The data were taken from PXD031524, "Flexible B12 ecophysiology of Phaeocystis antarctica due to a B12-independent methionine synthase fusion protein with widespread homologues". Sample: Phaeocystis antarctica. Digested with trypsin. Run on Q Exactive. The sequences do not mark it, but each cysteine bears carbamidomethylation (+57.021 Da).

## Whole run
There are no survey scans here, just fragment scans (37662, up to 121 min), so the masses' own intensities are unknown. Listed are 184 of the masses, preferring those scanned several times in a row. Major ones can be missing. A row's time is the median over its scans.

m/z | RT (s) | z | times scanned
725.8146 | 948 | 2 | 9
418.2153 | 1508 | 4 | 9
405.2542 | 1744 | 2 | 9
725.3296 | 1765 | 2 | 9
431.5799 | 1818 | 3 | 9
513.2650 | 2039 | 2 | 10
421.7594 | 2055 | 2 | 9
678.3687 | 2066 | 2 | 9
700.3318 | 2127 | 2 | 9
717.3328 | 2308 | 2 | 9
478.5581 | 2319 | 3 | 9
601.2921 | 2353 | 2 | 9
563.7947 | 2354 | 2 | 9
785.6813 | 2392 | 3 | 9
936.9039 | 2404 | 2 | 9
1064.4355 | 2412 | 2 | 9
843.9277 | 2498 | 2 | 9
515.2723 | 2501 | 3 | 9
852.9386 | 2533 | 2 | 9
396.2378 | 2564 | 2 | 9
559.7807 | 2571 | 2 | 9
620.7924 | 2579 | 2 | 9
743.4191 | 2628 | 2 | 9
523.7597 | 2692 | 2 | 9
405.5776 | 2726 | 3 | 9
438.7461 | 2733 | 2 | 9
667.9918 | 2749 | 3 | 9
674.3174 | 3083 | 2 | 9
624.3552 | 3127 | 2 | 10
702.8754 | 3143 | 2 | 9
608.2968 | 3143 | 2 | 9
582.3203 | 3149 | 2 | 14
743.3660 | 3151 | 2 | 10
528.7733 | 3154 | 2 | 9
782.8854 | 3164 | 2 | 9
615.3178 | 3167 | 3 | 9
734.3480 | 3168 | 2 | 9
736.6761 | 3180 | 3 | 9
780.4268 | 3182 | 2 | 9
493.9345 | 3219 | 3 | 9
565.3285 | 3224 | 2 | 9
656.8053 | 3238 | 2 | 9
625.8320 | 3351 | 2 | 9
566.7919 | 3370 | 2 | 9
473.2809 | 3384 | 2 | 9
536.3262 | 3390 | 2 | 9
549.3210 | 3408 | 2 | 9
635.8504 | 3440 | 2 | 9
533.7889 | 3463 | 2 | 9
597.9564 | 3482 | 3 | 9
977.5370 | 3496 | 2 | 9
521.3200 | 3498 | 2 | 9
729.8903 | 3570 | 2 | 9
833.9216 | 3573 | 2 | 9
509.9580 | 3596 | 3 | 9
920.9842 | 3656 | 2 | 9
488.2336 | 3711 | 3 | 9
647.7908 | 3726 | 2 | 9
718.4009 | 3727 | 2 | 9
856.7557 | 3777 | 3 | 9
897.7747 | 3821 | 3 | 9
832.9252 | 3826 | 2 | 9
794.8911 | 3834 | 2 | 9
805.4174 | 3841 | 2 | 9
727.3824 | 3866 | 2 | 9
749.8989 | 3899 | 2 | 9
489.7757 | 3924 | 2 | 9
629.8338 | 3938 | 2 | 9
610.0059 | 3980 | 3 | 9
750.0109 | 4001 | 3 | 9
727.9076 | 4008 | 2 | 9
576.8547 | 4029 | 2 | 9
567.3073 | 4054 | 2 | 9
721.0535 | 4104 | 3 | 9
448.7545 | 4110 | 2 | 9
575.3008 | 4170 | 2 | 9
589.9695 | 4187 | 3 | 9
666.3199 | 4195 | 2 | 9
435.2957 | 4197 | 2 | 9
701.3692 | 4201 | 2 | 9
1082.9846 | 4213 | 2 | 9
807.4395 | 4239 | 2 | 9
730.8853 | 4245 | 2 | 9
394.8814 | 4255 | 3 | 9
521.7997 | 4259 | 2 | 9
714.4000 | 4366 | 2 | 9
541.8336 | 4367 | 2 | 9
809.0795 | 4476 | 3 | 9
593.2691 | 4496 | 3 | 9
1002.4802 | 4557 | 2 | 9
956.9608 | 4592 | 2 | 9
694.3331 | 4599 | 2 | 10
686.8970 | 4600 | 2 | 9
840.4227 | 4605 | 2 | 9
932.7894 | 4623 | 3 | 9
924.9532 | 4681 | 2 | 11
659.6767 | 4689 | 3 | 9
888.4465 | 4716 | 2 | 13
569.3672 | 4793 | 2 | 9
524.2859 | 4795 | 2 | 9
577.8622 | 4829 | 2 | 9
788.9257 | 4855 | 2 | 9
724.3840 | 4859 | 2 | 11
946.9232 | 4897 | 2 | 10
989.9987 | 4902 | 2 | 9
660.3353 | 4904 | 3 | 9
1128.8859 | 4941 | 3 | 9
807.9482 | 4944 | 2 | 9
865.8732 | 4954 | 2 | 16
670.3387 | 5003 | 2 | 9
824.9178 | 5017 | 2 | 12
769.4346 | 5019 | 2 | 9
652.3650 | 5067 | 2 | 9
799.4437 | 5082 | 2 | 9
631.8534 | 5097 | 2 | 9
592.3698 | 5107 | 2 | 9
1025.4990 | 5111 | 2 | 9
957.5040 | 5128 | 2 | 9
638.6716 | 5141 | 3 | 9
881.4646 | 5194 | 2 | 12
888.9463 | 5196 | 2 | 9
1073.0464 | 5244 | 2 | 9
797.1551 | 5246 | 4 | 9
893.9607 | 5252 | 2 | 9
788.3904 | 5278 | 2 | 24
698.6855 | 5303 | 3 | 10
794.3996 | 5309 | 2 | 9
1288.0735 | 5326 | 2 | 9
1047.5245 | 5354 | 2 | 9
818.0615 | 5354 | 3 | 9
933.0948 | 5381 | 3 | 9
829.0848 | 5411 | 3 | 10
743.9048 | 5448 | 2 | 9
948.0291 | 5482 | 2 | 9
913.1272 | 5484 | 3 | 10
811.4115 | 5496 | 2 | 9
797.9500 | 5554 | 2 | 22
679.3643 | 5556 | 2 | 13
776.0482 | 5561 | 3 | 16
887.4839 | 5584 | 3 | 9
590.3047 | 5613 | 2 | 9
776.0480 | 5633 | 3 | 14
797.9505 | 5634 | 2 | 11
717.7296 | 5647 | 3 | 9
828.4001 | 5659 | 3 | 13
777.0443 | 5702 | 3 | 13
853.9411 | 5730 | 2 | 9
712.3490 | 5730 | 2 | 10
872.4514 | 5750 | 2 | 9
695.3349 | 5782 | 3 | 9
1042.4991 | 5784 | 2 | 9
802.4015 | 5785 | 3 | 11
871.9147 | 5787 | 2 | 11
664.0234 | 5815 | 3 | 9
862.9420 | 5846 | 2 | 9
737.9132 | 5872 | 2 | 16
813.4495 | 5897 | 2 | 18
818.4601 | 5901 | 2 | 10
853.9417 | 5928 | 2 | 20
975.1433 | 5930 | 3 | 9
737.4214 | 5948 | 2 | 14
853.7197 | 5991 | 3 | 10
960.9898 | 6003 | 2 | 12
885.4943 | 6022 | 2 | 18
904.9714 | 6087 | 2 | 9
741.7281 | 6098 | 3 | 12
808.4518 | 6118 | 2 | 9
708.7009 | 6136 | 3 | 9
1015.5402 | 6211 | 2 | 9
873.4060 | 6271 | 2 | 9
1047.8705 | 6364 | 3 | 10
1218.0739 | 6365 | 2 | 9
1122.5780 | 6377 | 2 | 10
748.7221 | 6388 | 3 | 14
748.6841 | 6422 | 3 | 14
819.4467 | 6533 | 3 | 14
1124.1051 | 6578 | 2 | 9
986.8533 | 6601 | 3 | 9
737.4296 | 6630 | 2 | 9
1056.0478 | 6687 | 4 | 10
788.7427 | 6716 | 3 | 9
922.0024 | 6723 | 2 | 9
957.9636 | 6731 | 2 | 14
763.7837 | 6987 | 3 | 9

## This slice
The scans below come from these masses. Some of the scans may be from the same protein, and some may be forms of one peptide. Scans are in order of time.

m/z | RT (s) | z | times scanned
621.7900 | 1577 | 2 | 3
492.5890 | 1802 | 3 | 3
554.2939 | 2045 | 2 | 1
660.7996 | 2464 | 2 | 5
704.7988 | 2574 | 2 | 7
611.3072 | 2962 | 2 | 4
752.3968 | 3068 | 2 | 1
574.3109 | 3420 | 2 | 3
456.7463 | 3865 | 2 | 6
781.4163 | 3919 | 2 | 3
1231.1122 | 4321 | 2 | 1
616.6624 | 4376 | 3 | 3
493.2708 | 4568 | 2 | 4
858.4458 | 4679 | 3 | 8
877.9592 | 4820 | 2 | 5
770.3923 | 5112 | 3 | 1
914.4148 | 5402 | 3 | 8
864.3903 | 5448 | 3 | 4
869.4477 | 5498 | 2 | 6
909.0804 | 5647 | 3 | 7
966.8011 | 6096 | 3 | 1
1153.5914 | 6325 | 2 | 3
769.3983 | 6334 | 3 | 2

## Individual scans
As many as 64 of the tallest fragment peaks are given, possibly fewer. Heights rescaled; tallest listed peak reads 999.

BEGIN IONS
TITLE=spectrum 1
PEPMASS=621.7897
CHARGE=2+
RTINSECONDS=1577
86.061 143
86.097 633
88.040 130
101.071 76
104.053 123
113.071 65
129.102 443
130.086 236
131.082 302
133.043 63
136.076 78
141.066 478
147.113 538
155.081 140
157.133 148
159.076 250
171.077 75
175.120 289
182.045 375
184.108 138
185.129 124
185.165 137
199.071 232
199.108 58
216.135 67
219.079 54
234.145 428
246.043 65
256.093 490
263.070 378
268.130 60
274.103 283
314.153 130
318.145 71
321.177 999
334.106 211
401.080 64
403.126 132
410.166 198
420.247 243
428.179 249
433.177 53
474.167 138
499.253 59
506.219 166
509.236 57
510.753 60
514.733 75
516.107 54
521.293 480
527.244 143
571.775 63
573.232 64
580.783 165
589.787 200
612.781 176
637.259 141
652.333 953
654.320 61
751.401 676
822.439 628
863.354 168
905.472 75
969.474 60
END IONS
Sequence: GTDM(ox)AVMTVSSK
Conf.: confident
Could also be: none
From: Sulfate adenylyltransferase (PANT1444_LOCUS11596, A0A7S0HQS1)
Peak annotations: 147.113 [y1], 234.145 [y2], 321.177 [y3], 420.247 [y4], 521.293 [y5], 652.333 [y6], 751.401 [y7], 822.439 [y8], 969.474 [y9], 159.076 [b2], 274.103 [b3], 129.102 [y1-H2O], 130.086 [y1-NH3], 216.135 [y2-H2O], 905.472 [y9-CH4SO], 141.066 [b2-H2O], 256.093 [b3-H2O], 403.126 [b4-H2O], 428.179 [b5-CH4SO], 474.167 [b5-H2O], 527.244 [b6-CH4SO], 573.232 [b6-H2O], 131.082 [a2], 589.787 [precursor-CH4SO++], 612.781 [precursor-H2O++], 219.079 [int(M(ox)A)], 263.070 [int(DM(ox))], 318.145 [int(M(ox)AV)], 334.106 [int(DM(ox)A)], 433.177 [int(DM(ox)AV)], 88.040 [imm. D], 104.053 [imm. M]

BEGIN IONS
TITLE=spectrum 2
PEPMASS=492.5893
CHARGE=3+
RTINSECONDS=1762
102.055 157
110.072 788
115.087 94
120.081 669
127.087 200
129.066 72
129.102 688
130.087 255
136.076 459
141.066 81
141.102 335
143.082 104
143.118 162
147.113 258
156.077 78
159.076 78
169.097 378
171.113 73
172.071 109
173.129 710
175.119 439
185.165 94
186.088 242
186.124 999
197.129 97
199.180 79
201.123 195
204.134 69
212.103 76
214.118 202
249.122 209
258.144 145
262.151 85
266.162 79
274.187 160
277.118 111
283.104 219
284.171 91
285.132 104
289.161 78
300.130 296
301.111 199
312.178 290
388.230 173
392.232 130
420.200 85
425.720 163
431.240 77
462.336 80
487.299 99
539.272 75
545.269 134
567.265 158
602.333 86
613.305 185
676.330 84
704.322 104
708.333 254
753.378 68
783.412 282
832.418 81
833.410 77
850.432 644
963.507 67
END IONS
Sequence: NVNGQIPNAHFHK
Conf.: confident
Could also be: none
From: 60S ribosomal protein L13 (PANT1444_LOCUS20532, A0A7S0I4P0)
Peak annotations: 147.113 [y1], 284.171 [y2], 431.240 [y3], 753.378 [y6], 850.432 [y7], 425.720 [y7++], 963.507 [y8], 214.118 [b2], 129.102 [y1-H2O], 130.087 [y1-NH3], 266.162 [y2-H2O], 833.410 [y7-NH3], 186.124 [a2], 300.130 [int(NGQ)], 420.200 [int(PNAH)], 567.265 [int(PNAHF)], 704.322 [int(PNAHFH)], 110.072 [imm. H], 120.081 [imm. F]

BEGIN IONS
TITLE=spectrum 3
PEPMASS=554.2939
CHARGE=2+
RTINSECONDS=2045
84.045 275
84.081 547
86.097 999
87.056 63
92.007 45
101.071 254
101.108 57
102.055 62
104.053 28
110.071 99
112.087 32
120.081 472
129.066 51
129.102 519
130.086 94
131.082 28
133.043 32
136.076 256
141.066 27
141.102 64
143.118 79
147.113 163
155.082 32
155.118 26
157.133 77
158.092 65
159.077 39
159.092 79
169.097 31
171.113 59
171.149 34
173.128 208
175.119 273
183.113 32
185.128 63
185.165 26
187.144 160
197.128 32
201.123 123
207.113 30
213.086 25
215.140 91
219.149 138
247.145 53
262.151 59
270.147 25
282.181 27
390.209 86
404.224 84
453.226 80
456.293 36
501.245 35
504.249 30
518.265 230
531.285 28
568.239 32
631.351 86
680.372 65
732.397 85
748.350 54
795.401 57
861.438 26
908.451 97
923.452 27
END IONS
Sequence: LAQDYLATGR
Conf.: confident
Could also be: none
From: Ketosynthase family 3 (KS3) domain-containing protein (PANT1444_LOCUS3978, A0A7S0E617)
Peak annotations: 175.119 [y1], 404.224 [y4], 680.372 [y6], 795.401 [y7], 923.452 [y8], 185.128 [b2], 158.092 [y1-NH3], 453.226 [y8-H2O++], 157.133 [a2], 84.045 [imm. Q-NH3], 86.097 [imm. L/I], 101.071 [imm. Q], 112.087 [imm. R-NH3], 136.076 [imm. Y]

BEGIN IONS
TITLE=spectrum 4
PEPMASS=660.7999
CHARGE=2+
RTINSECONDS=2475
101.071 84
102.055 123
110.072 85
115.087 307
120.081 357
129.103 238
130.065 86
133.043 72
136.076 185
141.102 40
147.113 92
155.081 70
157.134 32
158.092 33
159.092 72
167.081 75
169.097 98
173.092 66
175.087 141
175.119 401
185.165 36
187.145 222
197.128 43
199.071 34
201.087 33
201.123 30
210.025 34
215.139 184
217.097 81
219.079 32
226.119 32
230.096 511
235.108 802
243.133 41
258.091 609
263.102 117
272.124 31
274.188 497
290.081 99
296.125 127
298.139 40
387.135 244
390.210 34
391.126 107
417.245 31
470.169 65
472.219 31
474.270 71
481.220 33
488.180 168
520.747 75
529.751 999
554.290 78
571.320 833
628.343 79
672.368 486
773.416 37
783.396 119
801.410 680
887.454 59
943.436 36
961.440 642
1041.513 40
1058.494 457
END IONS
Sequence: DFPCETPAEVR
Conf.: confident
Could also be: none
From: Sulfate adenylyltransferase (PANT1444_LOCUS11596, A0A7S0HQS1)
Peak annotations: 175.119 [y1], 274.188 [y2], 474.270 [y4], 571.320 [y5], 672.368 [y6], 801.410 [y7], 961.440 [y8], 481.220 [y8++], 1058.494 [y9], 529.751 [y9++], 263.102 [b2], 158.092 [y1-NH3], 554.290 [y5-NH3], 783.396 [y7-H2O], 943.436 [y8-H2O], 472.219 [y8-H2O++], 520.747 [y9-H2O++], 235.108 [a2], 141.102 [int(PA-CO)], 169.097 [int(PA)], 173.092 [int(AE-CO)], 201.087 [int(AE)], 230.096 [int(PC-CO)], 258.091 [int(PC)], 290.081 [int(CE)], 298.139 [int(PAE)], 387.135 [int(PCE)], 391.126 [int(CET)], 488.180 [int(PCET)], 102.055 [imm. E], 120.081 [imm. F], 133.043 [imm. C(cam)]

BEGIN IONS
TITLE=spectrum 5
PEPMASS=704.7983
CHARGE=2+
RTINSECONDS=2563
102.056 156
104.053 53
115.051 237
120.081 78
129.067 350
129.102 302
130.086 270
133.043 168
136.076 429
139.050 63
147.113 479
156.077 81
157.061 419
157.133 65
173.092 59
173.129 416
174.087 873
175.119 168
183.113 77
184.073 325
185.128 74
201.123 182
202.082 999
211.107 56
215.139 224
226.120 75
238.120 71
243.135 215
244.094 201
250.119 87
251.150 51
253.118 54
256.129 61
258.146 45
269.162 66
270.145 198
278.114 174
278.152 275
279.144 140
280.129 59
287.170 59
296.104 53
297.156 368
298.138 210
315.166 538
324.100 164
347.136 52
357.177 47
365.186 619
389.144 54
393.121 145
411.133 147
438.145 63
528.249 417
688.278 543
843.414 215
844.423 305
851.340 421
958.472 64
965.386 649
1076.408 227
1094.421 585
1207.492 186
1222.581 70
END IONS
Sequence: NSLENYCYSMK
Conf.: confident
Could also be: none
From: Heat shock protein 70 (PANT1444_LOCUS8544, A0A7S0EID2)
Peak annotations: 147.113 [y1], 278.152 [y2], 365.186 [y3], 528.249 [y4], 688.278 [y5], 851.340 [y6], 965.386 [y7], 1094.421 [y8], 202.082 [b2], 315.166 [b3], 129.102 [y1-H2O], 130.086 [y1-NH3], 1076.408 [y8-H2O], 184.073 [b2-H2O], 297.156 [b3-H2O], 298.138 [b3-NH3], 174.087 [a2], 287.170 [a3], 173.129 [int(SL-CO)], 183.113 [int(SL-H2O)], 201.123 [int(SL)], 215.139 [int(LE-CO)], 243.135 [int(LE)], 244.094 [int(EN)], 250.119 [int(NY-CO)], 278.114 [int(NY)], 296.104 [int(YC-CO)], 324.100 [int(YC)], 357.177 [int(LEN)], 393.121 [int(CYS-H2O)], 411.133 [int(CYS)], 438.145 [int(NYC)], 102.056 [imm. E], 104.053 [imm. M], 133.043 [imm. C(cam)], 136.076 [imm. Y]

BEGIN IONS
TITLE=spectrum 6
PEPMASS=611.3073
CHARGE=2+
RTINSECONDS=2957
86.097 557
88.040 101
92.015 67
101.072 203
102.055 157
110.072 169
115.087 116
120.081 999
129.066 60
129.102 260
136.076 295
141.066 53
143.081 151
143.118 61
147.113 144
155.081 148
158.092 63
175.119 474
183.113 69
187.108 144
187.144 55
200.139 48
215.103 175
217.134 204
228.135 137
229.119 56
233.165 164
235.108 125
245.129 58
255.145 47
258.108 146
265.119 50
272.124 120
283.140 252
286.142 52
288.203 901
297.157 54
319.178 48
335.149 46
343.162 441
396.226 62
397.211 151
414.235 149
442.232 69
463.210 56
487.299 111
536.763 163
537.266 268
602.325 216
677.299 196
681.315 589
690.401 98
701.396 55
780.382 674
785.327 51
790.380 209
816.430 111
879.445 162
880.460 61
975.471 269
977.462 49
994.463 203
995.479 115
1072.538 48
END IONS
Sequence: AGVDVVAFQCR
Conf.: confident
Could also be: none
From: Sulfate adenylyltransferase (PANT1444_LOCUS11596, A0A7S0HQS1)
Peak annotations: 175.119 [y1], 335.149 [y2], 463.210 [y3], 681.315 [y5], 780.382 [y6], 879.445 [y7], 129.066 [b2], 228.135 [b3], 343.162 [b4], 442.232 [b5], 158.092 [y1-NH3], 101.072 [a2], 200.139 [a3], 414.235 [a5], 272.124 [int(GVD)], 88.040 [imm. D], 120.081 [imm. F]

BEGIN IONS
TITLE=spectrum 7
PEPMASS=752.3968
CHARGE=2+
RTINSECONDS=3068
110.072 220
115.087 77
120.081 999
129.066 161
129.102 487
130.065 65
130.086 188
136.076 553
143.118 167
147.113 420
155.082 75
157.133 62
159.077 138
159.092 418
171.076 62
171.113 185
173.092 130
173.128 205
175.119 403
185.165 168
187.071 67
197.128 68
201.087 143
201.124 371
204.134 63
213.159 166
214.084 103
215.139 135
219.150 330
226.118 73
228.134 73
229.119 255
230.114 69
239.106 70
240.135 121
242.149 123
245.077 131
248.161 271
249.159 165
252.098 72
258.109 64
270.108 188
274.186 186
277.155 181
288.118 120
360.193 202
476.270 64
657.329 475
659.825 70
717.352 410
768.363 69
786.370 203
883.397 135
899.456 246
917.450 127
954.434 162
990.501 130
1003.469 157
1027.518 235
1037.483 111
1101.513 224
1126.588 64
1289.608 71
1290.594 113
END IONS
Sequence: LYTVQLEPAEANR
Conf.: confident
Could also be: none
From: histone acetyltransferase (PANT1444_LOCUS5006, A0A7S0E7U9)
Peak annotations: 175.119 [y1], 360.193 [y3], 657.329 [y6], 786.370 [y7], 899.456 [y8], 1027.518 [y9], 1126.588 [y10], 277.155 [b2], 768.363 [y7-H2O], 249.159 [a2], 136.076 [imm. Y]

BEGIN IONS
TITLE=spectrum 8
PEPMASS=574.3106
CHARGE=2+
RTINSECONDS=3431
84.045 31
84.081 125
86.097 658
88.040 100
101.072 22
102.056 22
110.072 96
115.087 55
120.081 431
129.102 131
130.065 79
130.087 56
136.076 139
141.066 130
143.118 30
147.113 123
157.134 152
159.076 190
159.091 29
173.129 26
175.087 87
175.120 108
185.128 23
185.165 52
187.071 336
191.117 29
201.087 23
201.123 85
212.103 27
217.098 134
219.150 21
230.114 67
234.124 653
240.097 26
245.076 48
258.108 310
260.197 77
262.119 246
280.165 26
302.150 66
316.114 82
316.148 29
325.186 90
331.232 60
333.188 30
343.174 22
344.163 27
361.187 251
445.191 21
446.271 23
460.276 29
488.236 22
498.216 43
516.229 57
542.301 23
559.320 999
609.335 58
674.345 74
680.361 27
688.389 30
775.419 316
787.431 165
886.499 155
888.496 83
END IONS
Sequence: unidentified
Some peaks fit a peptide that may have been co-isolated: ADAISLDEALK [z=2] - 147.113 [y1], 187.071 [b2], 258.108 [b3], 260.197 [y2], 331.232 [y3], 460.276 [y4], 688.389 [y6], 775.419 [y7]

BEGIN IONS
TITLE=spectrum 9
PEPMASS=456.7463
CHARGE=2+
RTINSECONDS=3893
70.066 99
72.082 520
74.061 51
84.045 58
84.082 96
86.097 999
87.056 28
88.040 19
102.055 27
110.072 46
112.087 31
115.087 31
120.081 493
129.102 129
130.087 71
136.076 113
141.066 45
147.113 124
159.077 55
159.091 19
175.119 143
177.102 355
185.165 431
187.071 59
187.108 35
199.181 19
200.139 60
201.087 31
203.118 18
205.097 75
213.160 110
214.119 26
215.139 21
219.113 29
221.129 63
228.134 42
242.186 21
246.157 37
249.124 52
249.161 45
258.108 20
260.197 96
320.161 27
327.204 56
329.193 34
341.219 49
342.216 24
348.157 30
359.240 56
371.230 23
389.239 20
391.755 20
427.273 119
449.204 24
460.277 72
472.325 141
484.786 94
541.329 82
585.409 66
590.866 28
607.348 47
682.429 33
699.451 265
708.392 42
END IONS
Sequence: GFTFAELK
Conf.: confident
Could also be: none
From: 60S ribosomal protein L13 (PANT1444_LOCUS20532, A0A7S0I4P0)
Peak annotations: 147.113 [y1], 260.197 [y2], 389.239 [y3], 460.277 [y4], 607.348 [y5], 708.392 [y6], 205.097 [b2], 129.102 [y1-H2O], 130.087 [y1-NH3], 242.186 [y2-H2O], 371.230 [y3-H2O], 177.102 [a2], 320.161 [int(TFA)], 348.157 [int(FAE)], 449.204 [int(TFAE)], 74.061 [imm. T], 84.045 [imm. E-H2O], 84.082 [imm. K-NH3], 86.097 [imm. L/I], 102.055 [imm. E], 120.081 [imm. F]
Likely also present: LVNLLIAR [z=2] - 175.119 [y1], 213.160 [b2], 246.157 [y2], 327.204 [b3], 359.240 [y3], 472.325 [y4], 585.409 [y5], 699.451 [y6]

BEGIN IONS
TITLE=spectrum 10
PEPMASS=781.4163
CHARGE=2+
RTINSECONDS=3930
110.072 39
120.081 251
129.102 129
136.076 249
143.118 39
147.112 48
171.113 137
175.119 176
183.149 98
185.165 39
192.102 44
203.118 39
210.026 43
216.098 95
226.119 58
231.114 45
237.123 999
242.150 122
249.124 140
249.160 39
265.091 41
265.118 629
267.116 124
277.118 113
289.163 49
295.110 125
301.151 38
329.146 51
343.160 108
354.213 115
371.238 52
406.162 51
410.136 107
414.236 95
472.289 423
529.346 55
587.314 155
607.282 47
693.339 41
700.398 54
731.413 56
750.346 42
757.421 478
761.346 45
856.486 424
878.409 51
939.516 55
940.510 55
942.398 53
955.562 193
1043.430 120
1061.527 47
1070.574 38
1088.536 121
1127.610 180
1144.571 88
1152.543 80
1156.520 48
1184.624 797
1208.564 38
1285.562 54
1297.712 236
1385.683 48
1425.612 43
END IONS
Sequence: TYIGGDVVGIDTPVR
Conf.: confident
Could also be: none
From: Sulfate adenylyltransferase (PANT1444_LOCUS11596, A0A7S0HQS1)
Peak annotations: 175.119 [y1], 371.238 [y3], 472.289 [y4], 587.314 [y5], 700.398 [y6], 757.421 [y7], 856.486 [y8], 955.562 [y9], 1070.574 [y10], 1127.610 [y11], 1184.624 [y12], 1297.712 [y13], 265.118 [b2], 354.213 [y3-NH3], 237.123 [a2], 143.118 [int(IG-CO)], 171.113 [int(IG)], 329.146 [int(GGDV)], 343.160 [int(IGGD)], 136.076 [imm. Y]

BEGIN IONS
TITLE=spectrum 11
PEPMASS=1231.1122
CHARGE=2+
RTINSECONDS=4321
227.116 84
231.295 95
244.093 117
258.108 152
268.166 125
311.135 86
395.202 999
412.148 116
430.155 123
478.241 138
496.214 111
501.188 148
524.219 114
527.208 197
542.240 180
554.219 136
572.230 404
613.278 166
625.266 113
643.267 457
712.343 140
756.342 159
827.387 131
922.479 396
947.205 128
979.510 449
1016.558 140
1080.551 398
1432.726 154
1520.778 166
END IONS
Sequence: AGDADAAALANAQQLTGPIVAM(ox)PAAH
Conf.: confident
Could also be: none
From: 60S ribosomal protein L13 (PANT1444_LOCUS20532, A0A7S0I4P0)
Peak annotations: 227.116 [y2], 395.202 [y4], 542.240 [y5], 613.278 [y6], 712.343 [y7], 922.479 [y9], 979.510 [y10], 1080.551 [y11], 1520.778 [y15], 244.093 [b3], 430.155 [b5], 501.188 [b6], 572.230 [b7], 643.267 [b8], 756.342 [b9], 827.387 [b10], 478.241 [y5-CH4SO], 1432.726 [y14-NH3], 412.148 [b5-H2O], 554.219 [b7-H2O], 625.266 [b8-H2O], 258.108 [int(ADA)], 268.166 [int(GPI)]

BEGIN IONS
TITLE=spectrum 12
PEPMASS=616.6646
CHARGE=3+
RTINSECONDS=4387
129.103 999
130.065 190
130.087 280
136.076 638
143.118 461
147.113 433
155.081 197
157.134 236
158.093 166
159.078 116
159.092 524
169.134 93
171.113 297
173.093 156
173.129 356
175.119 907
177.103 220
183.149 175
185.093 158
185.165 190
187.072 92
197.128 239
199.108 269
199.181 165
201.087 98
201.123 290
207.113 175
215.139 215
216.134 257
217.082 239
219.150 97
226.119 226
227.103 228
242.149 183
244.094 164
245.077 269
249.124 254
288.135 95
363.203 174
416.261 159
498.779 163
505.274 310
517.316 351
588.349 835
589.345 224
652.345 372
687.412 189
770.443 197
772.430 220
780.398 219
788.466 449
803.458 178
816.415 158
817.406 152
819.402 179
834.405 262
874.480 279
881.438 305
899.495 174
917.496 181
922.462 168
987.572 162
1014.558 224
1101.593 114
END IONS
Sequence: no confident match

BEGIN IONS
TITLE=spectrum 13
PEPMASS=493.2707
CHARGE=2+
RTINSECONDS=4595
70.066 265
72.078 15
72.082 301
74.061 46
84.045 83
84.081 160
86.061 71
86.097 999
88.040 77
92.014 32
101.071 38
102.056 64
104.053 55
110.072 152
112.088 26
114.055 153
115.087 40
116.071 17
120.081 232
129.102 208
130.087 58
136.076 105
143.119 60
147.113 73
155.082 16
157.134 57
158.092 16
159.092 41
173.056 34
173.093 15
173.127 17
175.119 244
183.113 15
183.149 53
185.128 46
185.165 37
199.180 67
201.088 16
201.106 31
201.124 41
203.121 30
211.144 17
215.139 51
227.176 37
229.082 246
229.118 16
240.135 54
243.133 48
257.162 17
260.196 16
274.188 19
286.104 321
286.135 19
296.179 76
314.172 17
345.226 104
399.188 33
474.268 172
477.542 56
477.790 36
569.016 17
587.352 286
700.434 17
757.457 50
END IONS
Sequence: (ac)-ADGLLEAVR
Conf.: confident
Could also be: none
From: FAD linked oxidase N-terminal domain-containing protein (PANT1444_LOCUS16395, A0A7S0HVH6)
Peak annotations: 175.119 [y1], 274.188 [y2], 345.226 [y3], 474.268 [y4], 587.352 [y5], 700.434 [y6], 757.457 [y7], 114.055 [b1], 229.082 [b2], 286.104 [b3], 399.188 [b4], 158.092 [y1-NH3], 257.162 [y2-NH3], 86.061 [a1], 201.088 [a2], 173.056 [int(DG)], 199.180 [int(LL-CO)], 215.139 [int(LE-CO)], 227.176 [int(LL)], 243.133 [int(LE)], 314.172 [int(LEA)], 72.082 [imm. V], 84.045 [imm. E-H2O], 86.097 [imm. L/I], 88.040 [imm. D], 102.056 [imm. E], 112.088 [imm. R-NH3]

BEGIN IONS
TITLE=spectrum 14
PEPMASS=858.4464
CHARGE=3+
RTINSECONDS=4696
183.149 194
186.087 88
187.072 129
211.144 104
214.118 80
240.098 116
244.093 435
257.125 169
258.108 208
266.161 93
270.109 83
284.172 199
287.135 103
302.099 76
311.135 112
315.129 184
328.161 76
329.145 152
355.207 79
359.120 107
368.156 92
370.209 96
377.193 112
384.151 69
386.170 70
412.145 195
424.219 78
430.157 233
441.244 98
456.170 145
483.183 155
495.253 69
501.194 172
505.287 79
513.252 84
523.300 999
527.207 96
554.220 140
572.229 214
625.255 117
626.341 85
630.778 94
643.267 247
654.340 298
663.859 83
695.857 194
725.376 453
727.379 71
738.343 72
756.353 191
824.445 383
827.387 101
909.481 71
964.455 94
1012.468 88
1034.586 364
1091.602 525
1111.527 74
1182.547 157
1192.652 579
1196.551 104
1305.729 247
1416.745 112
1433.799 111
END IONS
Against scan 11, the neutral mass is about 112.11 Da heavier. Shared peaks include scan 11's b3, b5, b6, b7, b8, b9 and b10. Shifted by that mass: that scan's y5 to 654.340 (y6 here), y6 to 725.376 (y7 here), y7 to 824.445 (y8 here), y9 to 1034.586 (y10 here), y10 to 1091.602 (y11 here).
Sequence: AGDADAAALANAQQLTGPIVAMPAAHK
Conf.: confident
Could also be: none
From: 60S ribosomal protein L13 (PANT1444_LOCUS20532, A0A7S0I4P0)
Peak annotations: 284.172 [y2], 355.207 [y3], 523.300 [y5], 654.340 [y6], 725.376 [y7], 824.445 [y8], 1034.586 [y10], 1091.602 [y11], 1192.652 [y12], 1305.729 [y13], 1433.799 [y14], 909.481 [y18++], 244.093 [b3], 315.129 [b4], 430.157 [b5], 501.194 [b6], 572.229 [b7], 643.267 [b8], 756.353 [b9], 827.387 [b10], 1012.468 [b12], 266.161 [y2-H2O], 412.145 [b5-H2O], 483.183 [b6-H2O], 554.220 [b7-H2O], 625.255 [b8-H2O], 738.343 [b9-H2O], 287.135 [a4], 183.149 [int(PI-CO)], 186.087 [int(AN)], 187.072 [int(DA)], 211.144 [int(PI)], 214.118 [int(AAA)], 257.125 [int(QQ)], 258.108 [int(ADA)], 302.099 [int(DAD)], 328.161 [int(AQQ)], 329.145 [int(ADAA)], 359.120 [int(GDAD)], 370.209 [int(QQL)], 377.193 [int(PAAH)], 441.244 [int(AQQL)]

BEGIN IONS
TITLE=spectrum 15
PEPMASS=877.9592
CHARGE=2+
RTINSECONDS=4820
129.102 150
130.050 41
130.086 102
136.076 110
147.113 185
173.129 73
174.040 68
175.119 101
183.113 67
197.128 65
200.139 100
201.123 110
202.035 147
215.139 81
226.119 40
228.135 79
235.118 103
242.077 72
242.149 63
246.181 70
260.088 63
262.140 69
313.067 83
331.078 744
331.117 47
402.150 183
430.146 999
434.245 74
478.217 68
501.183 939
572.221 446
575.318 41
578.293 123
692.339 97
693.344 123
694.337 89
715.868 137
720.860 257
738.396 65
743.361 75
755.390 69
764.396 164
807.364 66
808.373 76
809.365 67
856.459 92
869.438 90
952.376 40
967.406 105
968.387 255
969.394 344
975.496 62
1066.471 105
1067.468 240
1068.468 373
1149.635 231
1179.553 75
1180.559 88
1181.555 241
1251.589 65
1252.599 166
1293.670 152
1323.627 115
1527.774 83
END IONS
Sequence: QVPHGGTLINLFSEDK
Conf.: fairly confident
Could also be: none
From: Sulfate adenylyltransferase (PANT1444_LOCUS11596, A0A7S0HQS1)
Peak annotations: 147.113 [y1], 262.140 [y2], 478.217 [y4], 1293.670 [y12], 715.868 [y13++], 1527.774 [y14], 764.396 [y14++], 228.135 [b2], 129.102 [y1-H2O], 130.086 [y1-NH3], 755.390 [y14-H2O++], 200.139 [a2], 869.438 [precursor-NH3++]

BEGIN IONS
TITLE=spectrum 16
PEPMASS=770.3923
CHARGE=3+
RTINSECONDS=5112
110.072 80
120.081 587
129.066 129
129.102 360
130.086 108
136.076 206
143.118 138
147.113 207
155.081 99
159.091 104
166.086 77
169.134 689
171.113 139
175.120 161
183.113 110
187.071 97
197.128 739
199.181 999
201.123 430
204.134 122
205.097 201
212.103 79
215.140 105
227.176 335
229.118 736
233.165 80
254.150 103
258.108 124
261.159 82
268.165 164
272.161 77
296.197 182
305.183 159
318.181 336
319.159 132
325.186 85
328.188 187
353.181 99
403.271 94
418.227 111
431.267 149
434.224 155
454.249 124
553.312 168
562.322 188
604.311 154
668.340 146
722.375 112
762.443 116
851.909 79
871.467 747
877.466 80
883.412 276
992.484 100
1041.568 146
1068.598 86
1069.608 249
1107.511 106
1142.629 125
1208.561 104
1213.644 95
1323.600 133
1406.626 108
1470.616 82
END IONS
Sequence: LIFGLPVVM(ox)DTDDDSIKEGTK
Conf.: confident
Could also be: none
From: Sulfate adenylyltransferase (PANT1444_LOCUS11596, A0A7S0HQS1)
Peak annotations: 147.113 [y1], 305.183 [y3], 434.224 [y4], 562.322 [y5], 762.443 [y7], 877.466 [y8], 992.484 [y9], 1107.511 [y10], 1208.561 [y11], 1323.600 [y12], 1470.616 [y13], 883.412 [y16++], 227.176 [b2], 431.267 [b4], 129.102 [y1-H2O], 130.086 [y1-NH3], 1406.626 [y13-CH4SO], 199.181 [a2], 403.271 [a4], 268.165 [int(GLP)], 296.197 [int(PVV)], 318.181 [int(IFG)], 120.081 [imm. F]

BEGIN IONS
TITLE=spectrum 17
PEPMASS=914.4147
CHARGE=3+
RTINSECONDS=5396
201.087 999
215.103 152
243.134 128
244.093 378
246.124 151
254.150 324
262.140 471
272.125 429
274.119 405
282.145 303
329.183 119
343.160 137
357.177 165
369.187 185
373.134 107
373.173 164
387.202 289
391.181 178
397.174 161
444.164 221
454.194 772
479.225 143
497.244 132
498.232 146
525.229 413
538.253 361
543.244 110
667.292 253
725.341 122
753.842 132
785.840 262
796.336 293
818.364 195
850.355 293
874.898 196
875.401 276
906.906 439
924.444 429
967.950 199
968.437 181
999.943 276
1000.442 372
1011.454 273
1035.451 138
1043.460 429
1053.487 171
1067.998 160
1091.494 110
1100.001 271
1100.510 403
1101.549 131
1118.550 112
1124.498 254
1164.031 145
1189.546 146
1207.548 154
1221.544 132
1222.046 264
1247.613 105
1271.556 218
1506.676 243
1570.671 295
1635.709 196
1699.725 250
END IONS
Sequence: EAVDGALSWLEGNQM(ox)AEKEEFEDK
Conf.: confident
Could also be: none
From: Heat shock protein 70 (PANT1444_LOCUS8544, A0A7S0EID2)
Peak annotations: 262.140 [y2], 391.181 [y3], 538.253 [y4], 667.292 [y5], 796.336 [y6], 1271.556 [y10], 1570.671 [y13], 785.840 [y13++], 1699.725 [y14], 850.355 [y14++], 906.906 [y15++], 999.943 [y16++], 1043.460 [y17++], 1100.001 [y18++], 1164.031 [y20++], 1221.544 [y21++], 201.087 [b2], 543.244 [b6], 373.173 [y3-H2O], 1207.548 [y10-CH4SO], 1506.676 [y13-CH4SO], 753.842 [y13-CH4SO++], 1635.709 [y14-CH4SO], 818.364 [y14-CH4SO++], 874.898 [y15-CH4SO++], 967.950 [y16-CH4SO++], 1011.454 [y17-CH4SO++], 1067.998 [y18-CH4SO++], 1091.494 [y18-NH3++], 1189.546 [y21-CH4SO++], 282.145 [b3-H2O], 397.174 [b4-H2O], 454.194 [b5-H2O], 525.229 [b6-H2O], 725.341 [b8-H2O], 215.103 [int(VD)], 243.134 [int(LE)], 244.093 [int(DGA)], 246.124 [int(SW-CO)], 272.125 [int(VDG)], 274.119 [int(SW)], 329.183 [int(AEK)], 343.160 [int(AVDG)], 357.177 [int(DGAL)], 387.202 [int(LSW)], 875.401 [y15-CH4SO++ 13C], 1000.442 [y16++ 13C], 1100.510 [y18++ 13C], 1222.046 [y21++ 13C]

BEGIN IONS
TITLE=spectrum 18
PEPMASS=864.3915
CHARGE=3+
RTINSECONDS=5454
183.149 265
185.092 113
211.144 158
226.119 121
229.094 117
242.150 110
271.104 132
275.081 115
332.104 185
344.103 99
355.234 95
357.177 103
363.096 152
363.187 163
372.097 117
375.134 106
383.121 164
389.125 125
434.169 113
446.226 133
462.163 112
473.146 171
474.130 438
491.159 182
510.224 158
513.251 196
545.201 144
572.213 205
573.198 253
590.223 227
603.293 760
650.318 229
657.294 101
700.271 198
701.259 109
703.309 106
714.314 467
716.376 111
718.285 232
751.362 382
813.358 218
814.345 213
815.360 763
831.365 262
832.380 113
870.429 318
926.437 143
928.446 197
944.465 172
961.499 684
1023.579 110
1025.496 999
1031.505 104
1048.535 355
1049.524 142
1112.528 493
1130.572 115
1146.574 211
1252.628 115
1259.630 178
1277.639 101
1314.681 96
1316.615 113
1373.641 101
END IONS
Sequence: QSCDVQLLCNGGFSPLTGFM(ox)SEK
Conf.: confident
Could also be: none
From: Sulfate adenylyltransferase (PANT1444_LOCUS11596, A0A7S0HQS1)
Peak annotations: 363.187 [y3], 510.224 [y4], 657.294 [y5], 714.314 [y6], 815.360 [y7], 928.446 [y8], 1025.496 [y9], 513.251 [y9++], 1112.528 [y10], 1316.615 [y12], 1373.641 [y13], 491.159 [b4], 590.223 [b5], 718.285 [b6], 831.365 [b7], 446.226 [y4-CH4SO], 650.318 [y6-CH4SO], 751.362 [y7-CH4SO], 961.499 [y9-CH4SO], 1048.535 [y10-CH4SO], 1252.628 [y12-CH4SO], 473.146 [b4-H2O], 474.130 [b4-NH3], 572.213 [b5-H2O], 573.198 [b5-NH3], 700.271 [b6-H2O], 701.259 [b6-NH3], 813.358 [b7-H2O], 814.345 [b7-NH3], 926.437 [b8-H2O], 183.149 [int(PL-CO)], 185.092 [int(SP)], 211.144 [int(PL)], 229.094 [int(NGG)], 242.150 [int(QL)], 275.081 [int(CN)], 332.104 [int(CNG)], 355.234 [int(QLL)], 363.096 [int(SCD)], 375.134 [int(CDV)], 389.125 [int(CNGG)], 462.163 [int(SCDV)]

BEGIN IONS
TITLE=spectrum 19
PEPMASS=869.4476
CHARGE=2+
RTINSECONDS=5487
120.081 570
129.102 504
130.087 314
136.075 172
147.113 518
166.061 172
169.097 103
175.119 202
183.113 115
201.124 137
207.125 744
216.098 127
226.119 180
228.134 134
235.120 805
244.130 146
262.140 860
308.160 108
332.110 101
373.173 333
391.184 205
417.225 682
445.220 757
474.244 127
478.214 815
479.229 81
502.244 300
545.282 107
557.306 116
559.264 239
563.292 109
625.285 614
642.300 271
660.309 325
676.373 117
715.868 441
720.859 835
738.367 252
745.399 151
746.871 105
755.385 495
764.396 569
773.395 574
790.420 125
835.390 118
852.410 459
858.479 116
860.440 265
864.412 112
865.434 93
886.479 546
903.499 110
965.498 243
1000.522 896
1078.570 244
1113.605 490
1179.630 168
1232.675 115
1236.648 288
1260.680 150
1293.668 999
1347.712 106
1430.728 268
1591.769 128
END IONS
Relative to scan 15, the neutral mass is about 17.02 Da lighter. Shared peaks include scan 15's y1, y2, y4, y12, y13++ and y14++.
Sequence: (pyro)-QVPHGGTLINLFSEDK
Conf.: confident
Could also be: none
From: Sulfate adenylyltransferase (PANT1444_LOCUS11596, A0A7S0HQS1)
Peak annotations: 147.113 [y1], 262.140 [y2], 391.184 [y3], 478.214 [y4], 625.285 [y5], 738.367 [y6], 852.410 [y7], 965.498 [y8], 1078.570 [y9], 1179.630 [y10], 1236.648 [y11], 1293.668 [y12], 1430.728 [y13], 715.868 [y13++], 764.396 [y14++], 308.160 [b3], 445.220 [b4], 502.244 [b5], 559.264 [b6], 660.309 [b7], 773.395 [b8], 886.479 [b9], 1000.522 [b10], 1113.605 [b11], 557.306 [b11++], 1260.680 [b12], 1347.712 [b13], 1591.769 [b15], 129.102 [y1-H2O], 130.087 [y1-NH3], 244.130 [y2-H2O], 373.173 [y3-H2O], 835.390 [y7-NH3], 474.244 [y8-H2O++], 642.300 [b7-H2O], 755.385 [b8-H2O], 183.113 [a2], 417.225 [a4], 745.399 [a8], 858.479 [a9], 1232.675 [a12], 860.440 [precursor-H2O++], 207.125 [int(PH-CO)], 216.098 [int(GGT)], 228.134 [int(IN)], 235.120 [int(PH)], 332.110 [int(SED)], 563.292 [int(PHGGTL)], 120.081 [imm. F]

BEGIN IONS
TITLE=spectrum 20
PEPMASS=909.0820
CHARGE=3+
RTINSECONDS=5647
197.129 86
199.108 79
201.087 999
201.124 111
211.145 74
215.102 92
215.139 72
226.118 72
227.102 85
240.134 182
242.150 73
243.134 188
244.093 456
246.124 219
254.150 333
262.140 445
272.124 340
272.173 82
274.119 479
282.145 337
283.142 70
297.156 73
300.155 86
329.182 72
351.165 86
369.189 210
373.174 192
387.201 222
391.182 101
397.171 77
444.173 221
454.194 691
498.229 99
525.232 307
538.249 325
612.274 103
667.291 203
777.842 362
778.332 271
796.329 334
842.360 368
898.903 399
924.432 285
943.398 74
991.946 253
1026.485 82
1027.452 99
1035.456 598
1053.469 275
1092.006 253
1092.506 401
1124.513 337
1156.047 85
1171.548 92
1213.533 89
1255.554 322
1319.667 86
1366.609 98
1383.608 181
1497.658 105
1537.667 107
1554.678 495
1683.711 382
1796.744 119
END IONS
Against scan 17, this peptide measures about 16.00 Da lighter. Shared peaks include that scan's b2, y2, y3, y4, y5 and y6. Moved by the same mass, divided by the ion's charge: scan 17's y10 to 1255.554, y13 to 1554.678, y13++ to 777.842, y14 to 1683.711, y14++ to 842.360.
Sequence: EAVDGALSWLEGNQMAEKEEFEDK
Conf.: confident
Could also be: none
From: Heat shock protein 70 (PANT1444_LOCUS8544, A0A7S0EID2)
Peak annotations: 262.140 [y2], 391.182 [y3], 538.249 [y4], 667.291 [y5], 796.329 [y6], 924.432 [y7], 1053.469 [y8], 1124.513 [y9], 1255.554 [y10], 1383.608 [y11], 1497.658 [y12], 1554.678 [y13], 777.842 [y13++], 1683.711 [y14], 842.360 [y14++], 898.903 [y15++], 991.946 [y16++], 1035.456 [y17++], 1092.006 [y18++], 1156.047 [y20++], 1213.533 [y21++], 201.087 [b2], 300.155 [b3], 1171.548 [b11], 373.174 [y3-H2O], 778.332 [y6-H2O], 1537.667 [y13-NH3], 282.145 [b3-H2O], 397.171 [b4-H2O], 454.194 [b5-H2O], 525.232 [b6-H2O], 201.124 [int(LS)], 215.102 [int(VD)], 215.139 [int(LE-CO)], 242.150 [int(GAL)], 243.134 [int(LE)], 244.093 [int(DGA)], 246.124 [int(SW-CO)], 272.124 [int(VDG)], 274.119 [int(SW)], 329.182 [int(AEK)], 369.189 [int(LSW-H2O)], 387.201 [int(LSW)], 1092.506 [y18++ 13C]

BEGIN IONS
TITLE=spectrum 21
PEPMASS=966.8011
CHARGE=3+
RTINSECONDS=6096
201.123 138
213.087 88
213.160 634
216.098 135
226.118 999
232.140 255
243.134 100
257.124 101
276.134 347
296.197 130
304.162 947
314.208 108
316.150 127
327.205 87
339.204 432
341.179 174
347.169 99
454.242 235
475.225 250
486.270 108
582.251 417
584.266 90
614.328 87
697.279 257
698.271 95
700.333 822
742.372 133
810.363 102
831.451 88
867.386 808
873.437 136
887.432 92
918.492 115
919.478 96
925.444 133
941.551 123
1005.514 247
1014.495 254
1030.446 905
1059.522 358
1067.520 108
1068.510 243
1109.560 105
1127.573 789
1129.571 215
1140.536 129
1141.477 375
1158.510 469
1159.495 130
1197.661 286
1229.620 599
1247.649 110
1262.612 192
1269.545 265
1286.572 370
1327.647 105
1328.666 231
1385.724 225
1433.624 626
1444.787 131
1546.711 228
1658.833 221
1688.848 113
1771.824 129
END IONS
Sequence: VLSQPDKDMLPQIFQQYGLDYDER
Conf.: fairly confident
Could also be: none
From: Prohibitin (PANT1444_LOCUS11123, A0A7S0HM41)
Peak annotations: 304.162 [y2], 582.251 [y4], 697.279 [y5], 810.363 [y6], 867.386 [y7], 1030.446 [y8], 1158.510 [y9], 1286.572 [y10], 1433.624 [y11], 1546.711 [y12], 1771.824 [y14], 213.160 [b2], 1014.495 [b9], 1127.573 [b10], 1141.477 [y9-NH3], 1269.545 [y10-NH3], 1109.560 [b10-H2O], 201.123 [int(LS)], 213.087 [int(PD)], 216.098 [int(SQ)], 226.118 [int(QP)], 257.124 [int(QQ)], 276.134 [int(FQ)], 339.204 [int(LPQ)], 486.270 [int(PQIF)], 614.328 [int(PQIFQ)], 700.333 [int(PDKDML)]

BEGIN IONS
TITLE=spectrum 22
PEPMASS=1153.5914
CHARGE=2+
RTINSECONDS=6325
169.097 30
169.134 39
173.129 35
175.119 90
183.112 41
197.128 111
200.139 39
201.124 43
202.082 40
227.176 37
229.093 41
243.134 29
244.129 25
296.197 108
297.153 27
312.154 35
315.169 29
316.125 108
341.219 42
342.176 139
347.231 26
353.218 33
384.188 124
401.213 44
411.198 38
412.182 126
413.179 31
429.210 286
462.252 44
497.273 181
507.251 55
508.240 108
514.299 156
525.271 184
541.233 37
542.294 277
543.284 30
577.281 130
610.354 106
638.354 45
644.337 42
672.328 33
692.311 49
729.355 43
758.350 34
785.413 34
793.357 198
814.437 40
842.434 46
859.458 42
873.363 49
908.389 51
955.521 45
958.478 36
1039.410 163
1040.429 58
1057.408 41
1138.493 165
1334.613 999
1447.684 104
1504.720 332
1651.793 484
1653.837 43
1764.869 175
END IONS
Sequence: LSNNLIFGLPVVMDTDDDSIK
Conf.: confident
Could also be: none
From: Sulfate adenylyltransferase (PANT1444_LOCUS11596, A0A7S0HQS1)
Peak annotations: 347.231 [y3], 462.252 [y4], 577.281 [y5], 692.311 [y6], 793.357 [y7], 908.389 [y8], 1039.410 [y9], 1138.493 [y10], 1334.613 [y12], 1447.684 [y13], 1504.720 [y14], 1651.793 [y15], 1764.869 [y16], 201.124 [b2], 315.169 [b3], 429.210 [b4], 542.294 [b5], 859.458 [b8], 183.112 [b2-H2O], 297.153 [b3-H2O], 411.198 [b4-H2O], 412.182 [b4-NH3], 525.271 [b5-NH3], 638.354 [b6-NH3], 785.413 [b7-NH3], 842.434 [b8-NH3], 955.521 [b9-NH3], 173.129 [a2], 401.213 [a4], 514.299 [a5], 169.134 [int(PV-CO)], 197.128 [int(PV)], 202.082 [int(SN)], 227.176 [int(LI)], 229.093 [int(NN)], 296.197 [int(PVV)], 316.125 [int(SNN)], 341.219 [int(NLI)], 342.176 [int(NNL)]

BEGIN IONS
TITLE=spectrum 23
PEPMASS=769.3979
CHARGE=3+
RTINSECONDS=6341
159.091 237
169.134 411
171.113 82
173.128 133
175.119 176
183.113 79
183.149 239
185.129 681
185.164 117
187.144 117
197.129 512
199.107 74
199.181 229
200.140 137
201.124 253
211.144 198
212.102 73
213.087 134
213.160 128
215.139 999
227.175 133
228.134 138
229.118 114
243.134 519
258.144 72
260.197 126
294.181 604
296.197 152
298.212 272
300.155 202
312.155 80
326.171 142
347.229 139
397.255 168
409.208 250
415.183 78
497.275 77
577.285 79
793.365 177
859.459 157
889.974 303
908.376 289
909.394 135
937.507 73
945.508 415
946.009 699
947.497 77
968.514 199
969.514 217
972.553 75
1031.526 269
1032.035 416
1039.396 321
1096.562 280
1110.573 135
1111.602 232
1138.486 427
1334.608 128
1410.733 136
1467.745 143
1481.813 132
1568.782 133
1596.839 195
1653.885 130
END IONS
The same neutral mass as scan 22, at another charge and at about the same time. Shared peaks include that scan's b2, b8, y3, y5, y7, y8, y10 and y12.
Sequence: LSNNLIFGLPVVMDTDDDSIK
Conf.: fairly confident
Could also be: none
From: Sulfate adenylyltransferase (PANT1444_LOCUS11596, A0A7S0HQS1)
Peak annotations: 260.197 [y2], 347.229 [y3], 577.285 [y5], 793.365 [y7], 908.376 [y8], 1138.486 [y10], 1334.608 [y12], 201.124 [b2], 859.459 [b8], 972.553 [b9], 183.113 [b2-H2O], 1596.839 [b15-H2O], 173.128 [a2]

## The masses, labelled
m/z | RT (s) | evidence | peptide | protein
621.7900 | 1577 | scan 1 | GTDM(ox)AVMTVSSK | Sulfate adenylyltransferase (A0A7S0HQS1)
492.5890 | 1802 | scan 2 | NVNGQIPNAHFHK | 60S ribosomal protein L13 (A0A7S0I4P0)
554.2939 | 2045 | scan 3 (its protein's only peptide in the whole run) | LAQDYLATGR | Ketosynthase family 3 (KS3) domain-containing protein (A0A7S0E617) (rests on one peptide)
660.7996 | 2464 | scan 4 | DFPCETPAEVR | Sulfate adenylyltransferase (A0A7S0HQS1)
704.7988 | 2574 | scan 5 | NSLENYCYSMK | Heat shock protein 70 (A0A7S0EID2)
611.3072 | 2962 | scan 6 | AGVDVVAFQCR | Sulfate adenylyltransferase (A0A7S0HQS1)
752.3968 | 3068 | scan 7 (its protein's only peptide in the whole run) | LYTVQLEPAEANR | histone acetyltransferase (A0A7S0E7U9) (rests on one peptide)
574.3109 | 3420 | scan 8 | unknown | -
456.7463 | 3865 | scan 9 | GFTFAELK | 60S ribosomal protein L13 (A0A7S0I4P0)
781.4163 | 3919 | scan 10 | TYIGGDVVGIDTPVR | Sulfate adenylyltransferase (A0A7S0HQS1)
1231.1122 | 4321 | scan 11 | AGDADAAALANAQQLTGPIVAM(ox)PAAH | 60S ribosomal protein L13 (A0A7S0I4P0)
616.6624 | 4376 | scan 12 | unknown | -
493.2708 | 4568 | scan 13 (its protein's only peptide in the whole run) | (ac)-ADGLLEAVR | FAD linked oxidase N-terminal domain-containing protein (A0A7S0HVH6) (rests on one peptide)
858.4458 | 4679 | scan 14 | AGDADAAALANAQQLTGPIVAMPAAHK | 60S ribosomal protein L13 (A0A7S0I4P0)
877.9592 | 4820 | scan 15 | QVPHGGTLINLFSEDK | Sulfate adenylyltransferase (A0A7S0HQS1)
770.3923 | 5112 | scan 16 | LIFGLPVVM(ox)DTDDDSIKEGTK | Sulfate adenylyltransferase (A0A7S0HQS1)
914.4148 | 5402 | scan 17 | EAVDGALSWLEGNQM(ox)AEKEEFEDK | Heat shock protein 70 (A0A7S0EID2)
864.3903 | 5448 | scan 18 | QSCDVQLLCNGGFSPLTGFM(ox)SEK | Sulfate adenylyltransferase (A0A7S0HQS1)
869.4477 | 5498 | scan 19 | (pyro)-QVPHGGTLINLFSEDK | Sulfate adenylyltransferase (A0A7S0HQS1)
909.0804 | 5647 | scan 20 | EAVDGALSWLEGNQMAEKEEFEDK | Heat shock protein 70 (A0A7S0EID2)
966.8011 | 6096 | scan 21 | VLSQPDKDMLPQIFQQYGLDYDER | Prohibitin (A0A7S0HM41)
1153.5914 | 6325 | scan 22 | LSNNLIFGLPVVMDTDDDSIK | Sulfate adenylyltransferase (A0A7S0HQS1)
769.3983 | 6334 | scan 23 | LSNNLIFGLPVVMDTDDDSIK | Sulfate adenylyltransferase (A0A7S0HQS1)

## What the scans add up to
- Scans 1, 4, 6, 10, 15, 16, 18, 19, 22 and 23: 8 peptides of Sulfate adenylyltransferase (PANT1444_LOCUS11596, A0A7S0HQS1). These scans cover residues 37-52, 69-91, 102-126, 133-144, 177-202 and 207-217 of its 230 residues.
- Scans 2, 9, 11 and 14: 4 peptides of 60S ribosomal protein L13 (PANT1444_LOCUS20532, A0A7S0I4P0). These scans cover residues 17-29, 89-96 and 150-176 of its 220 residues.
- Scans 5, 17 and 20: 2 peptides of Heat shock protein 70 (PANT1444_LOCUS8544, A0A7S0EID2). These scans cover residues 41-51 and 73-96 of its 148 residues.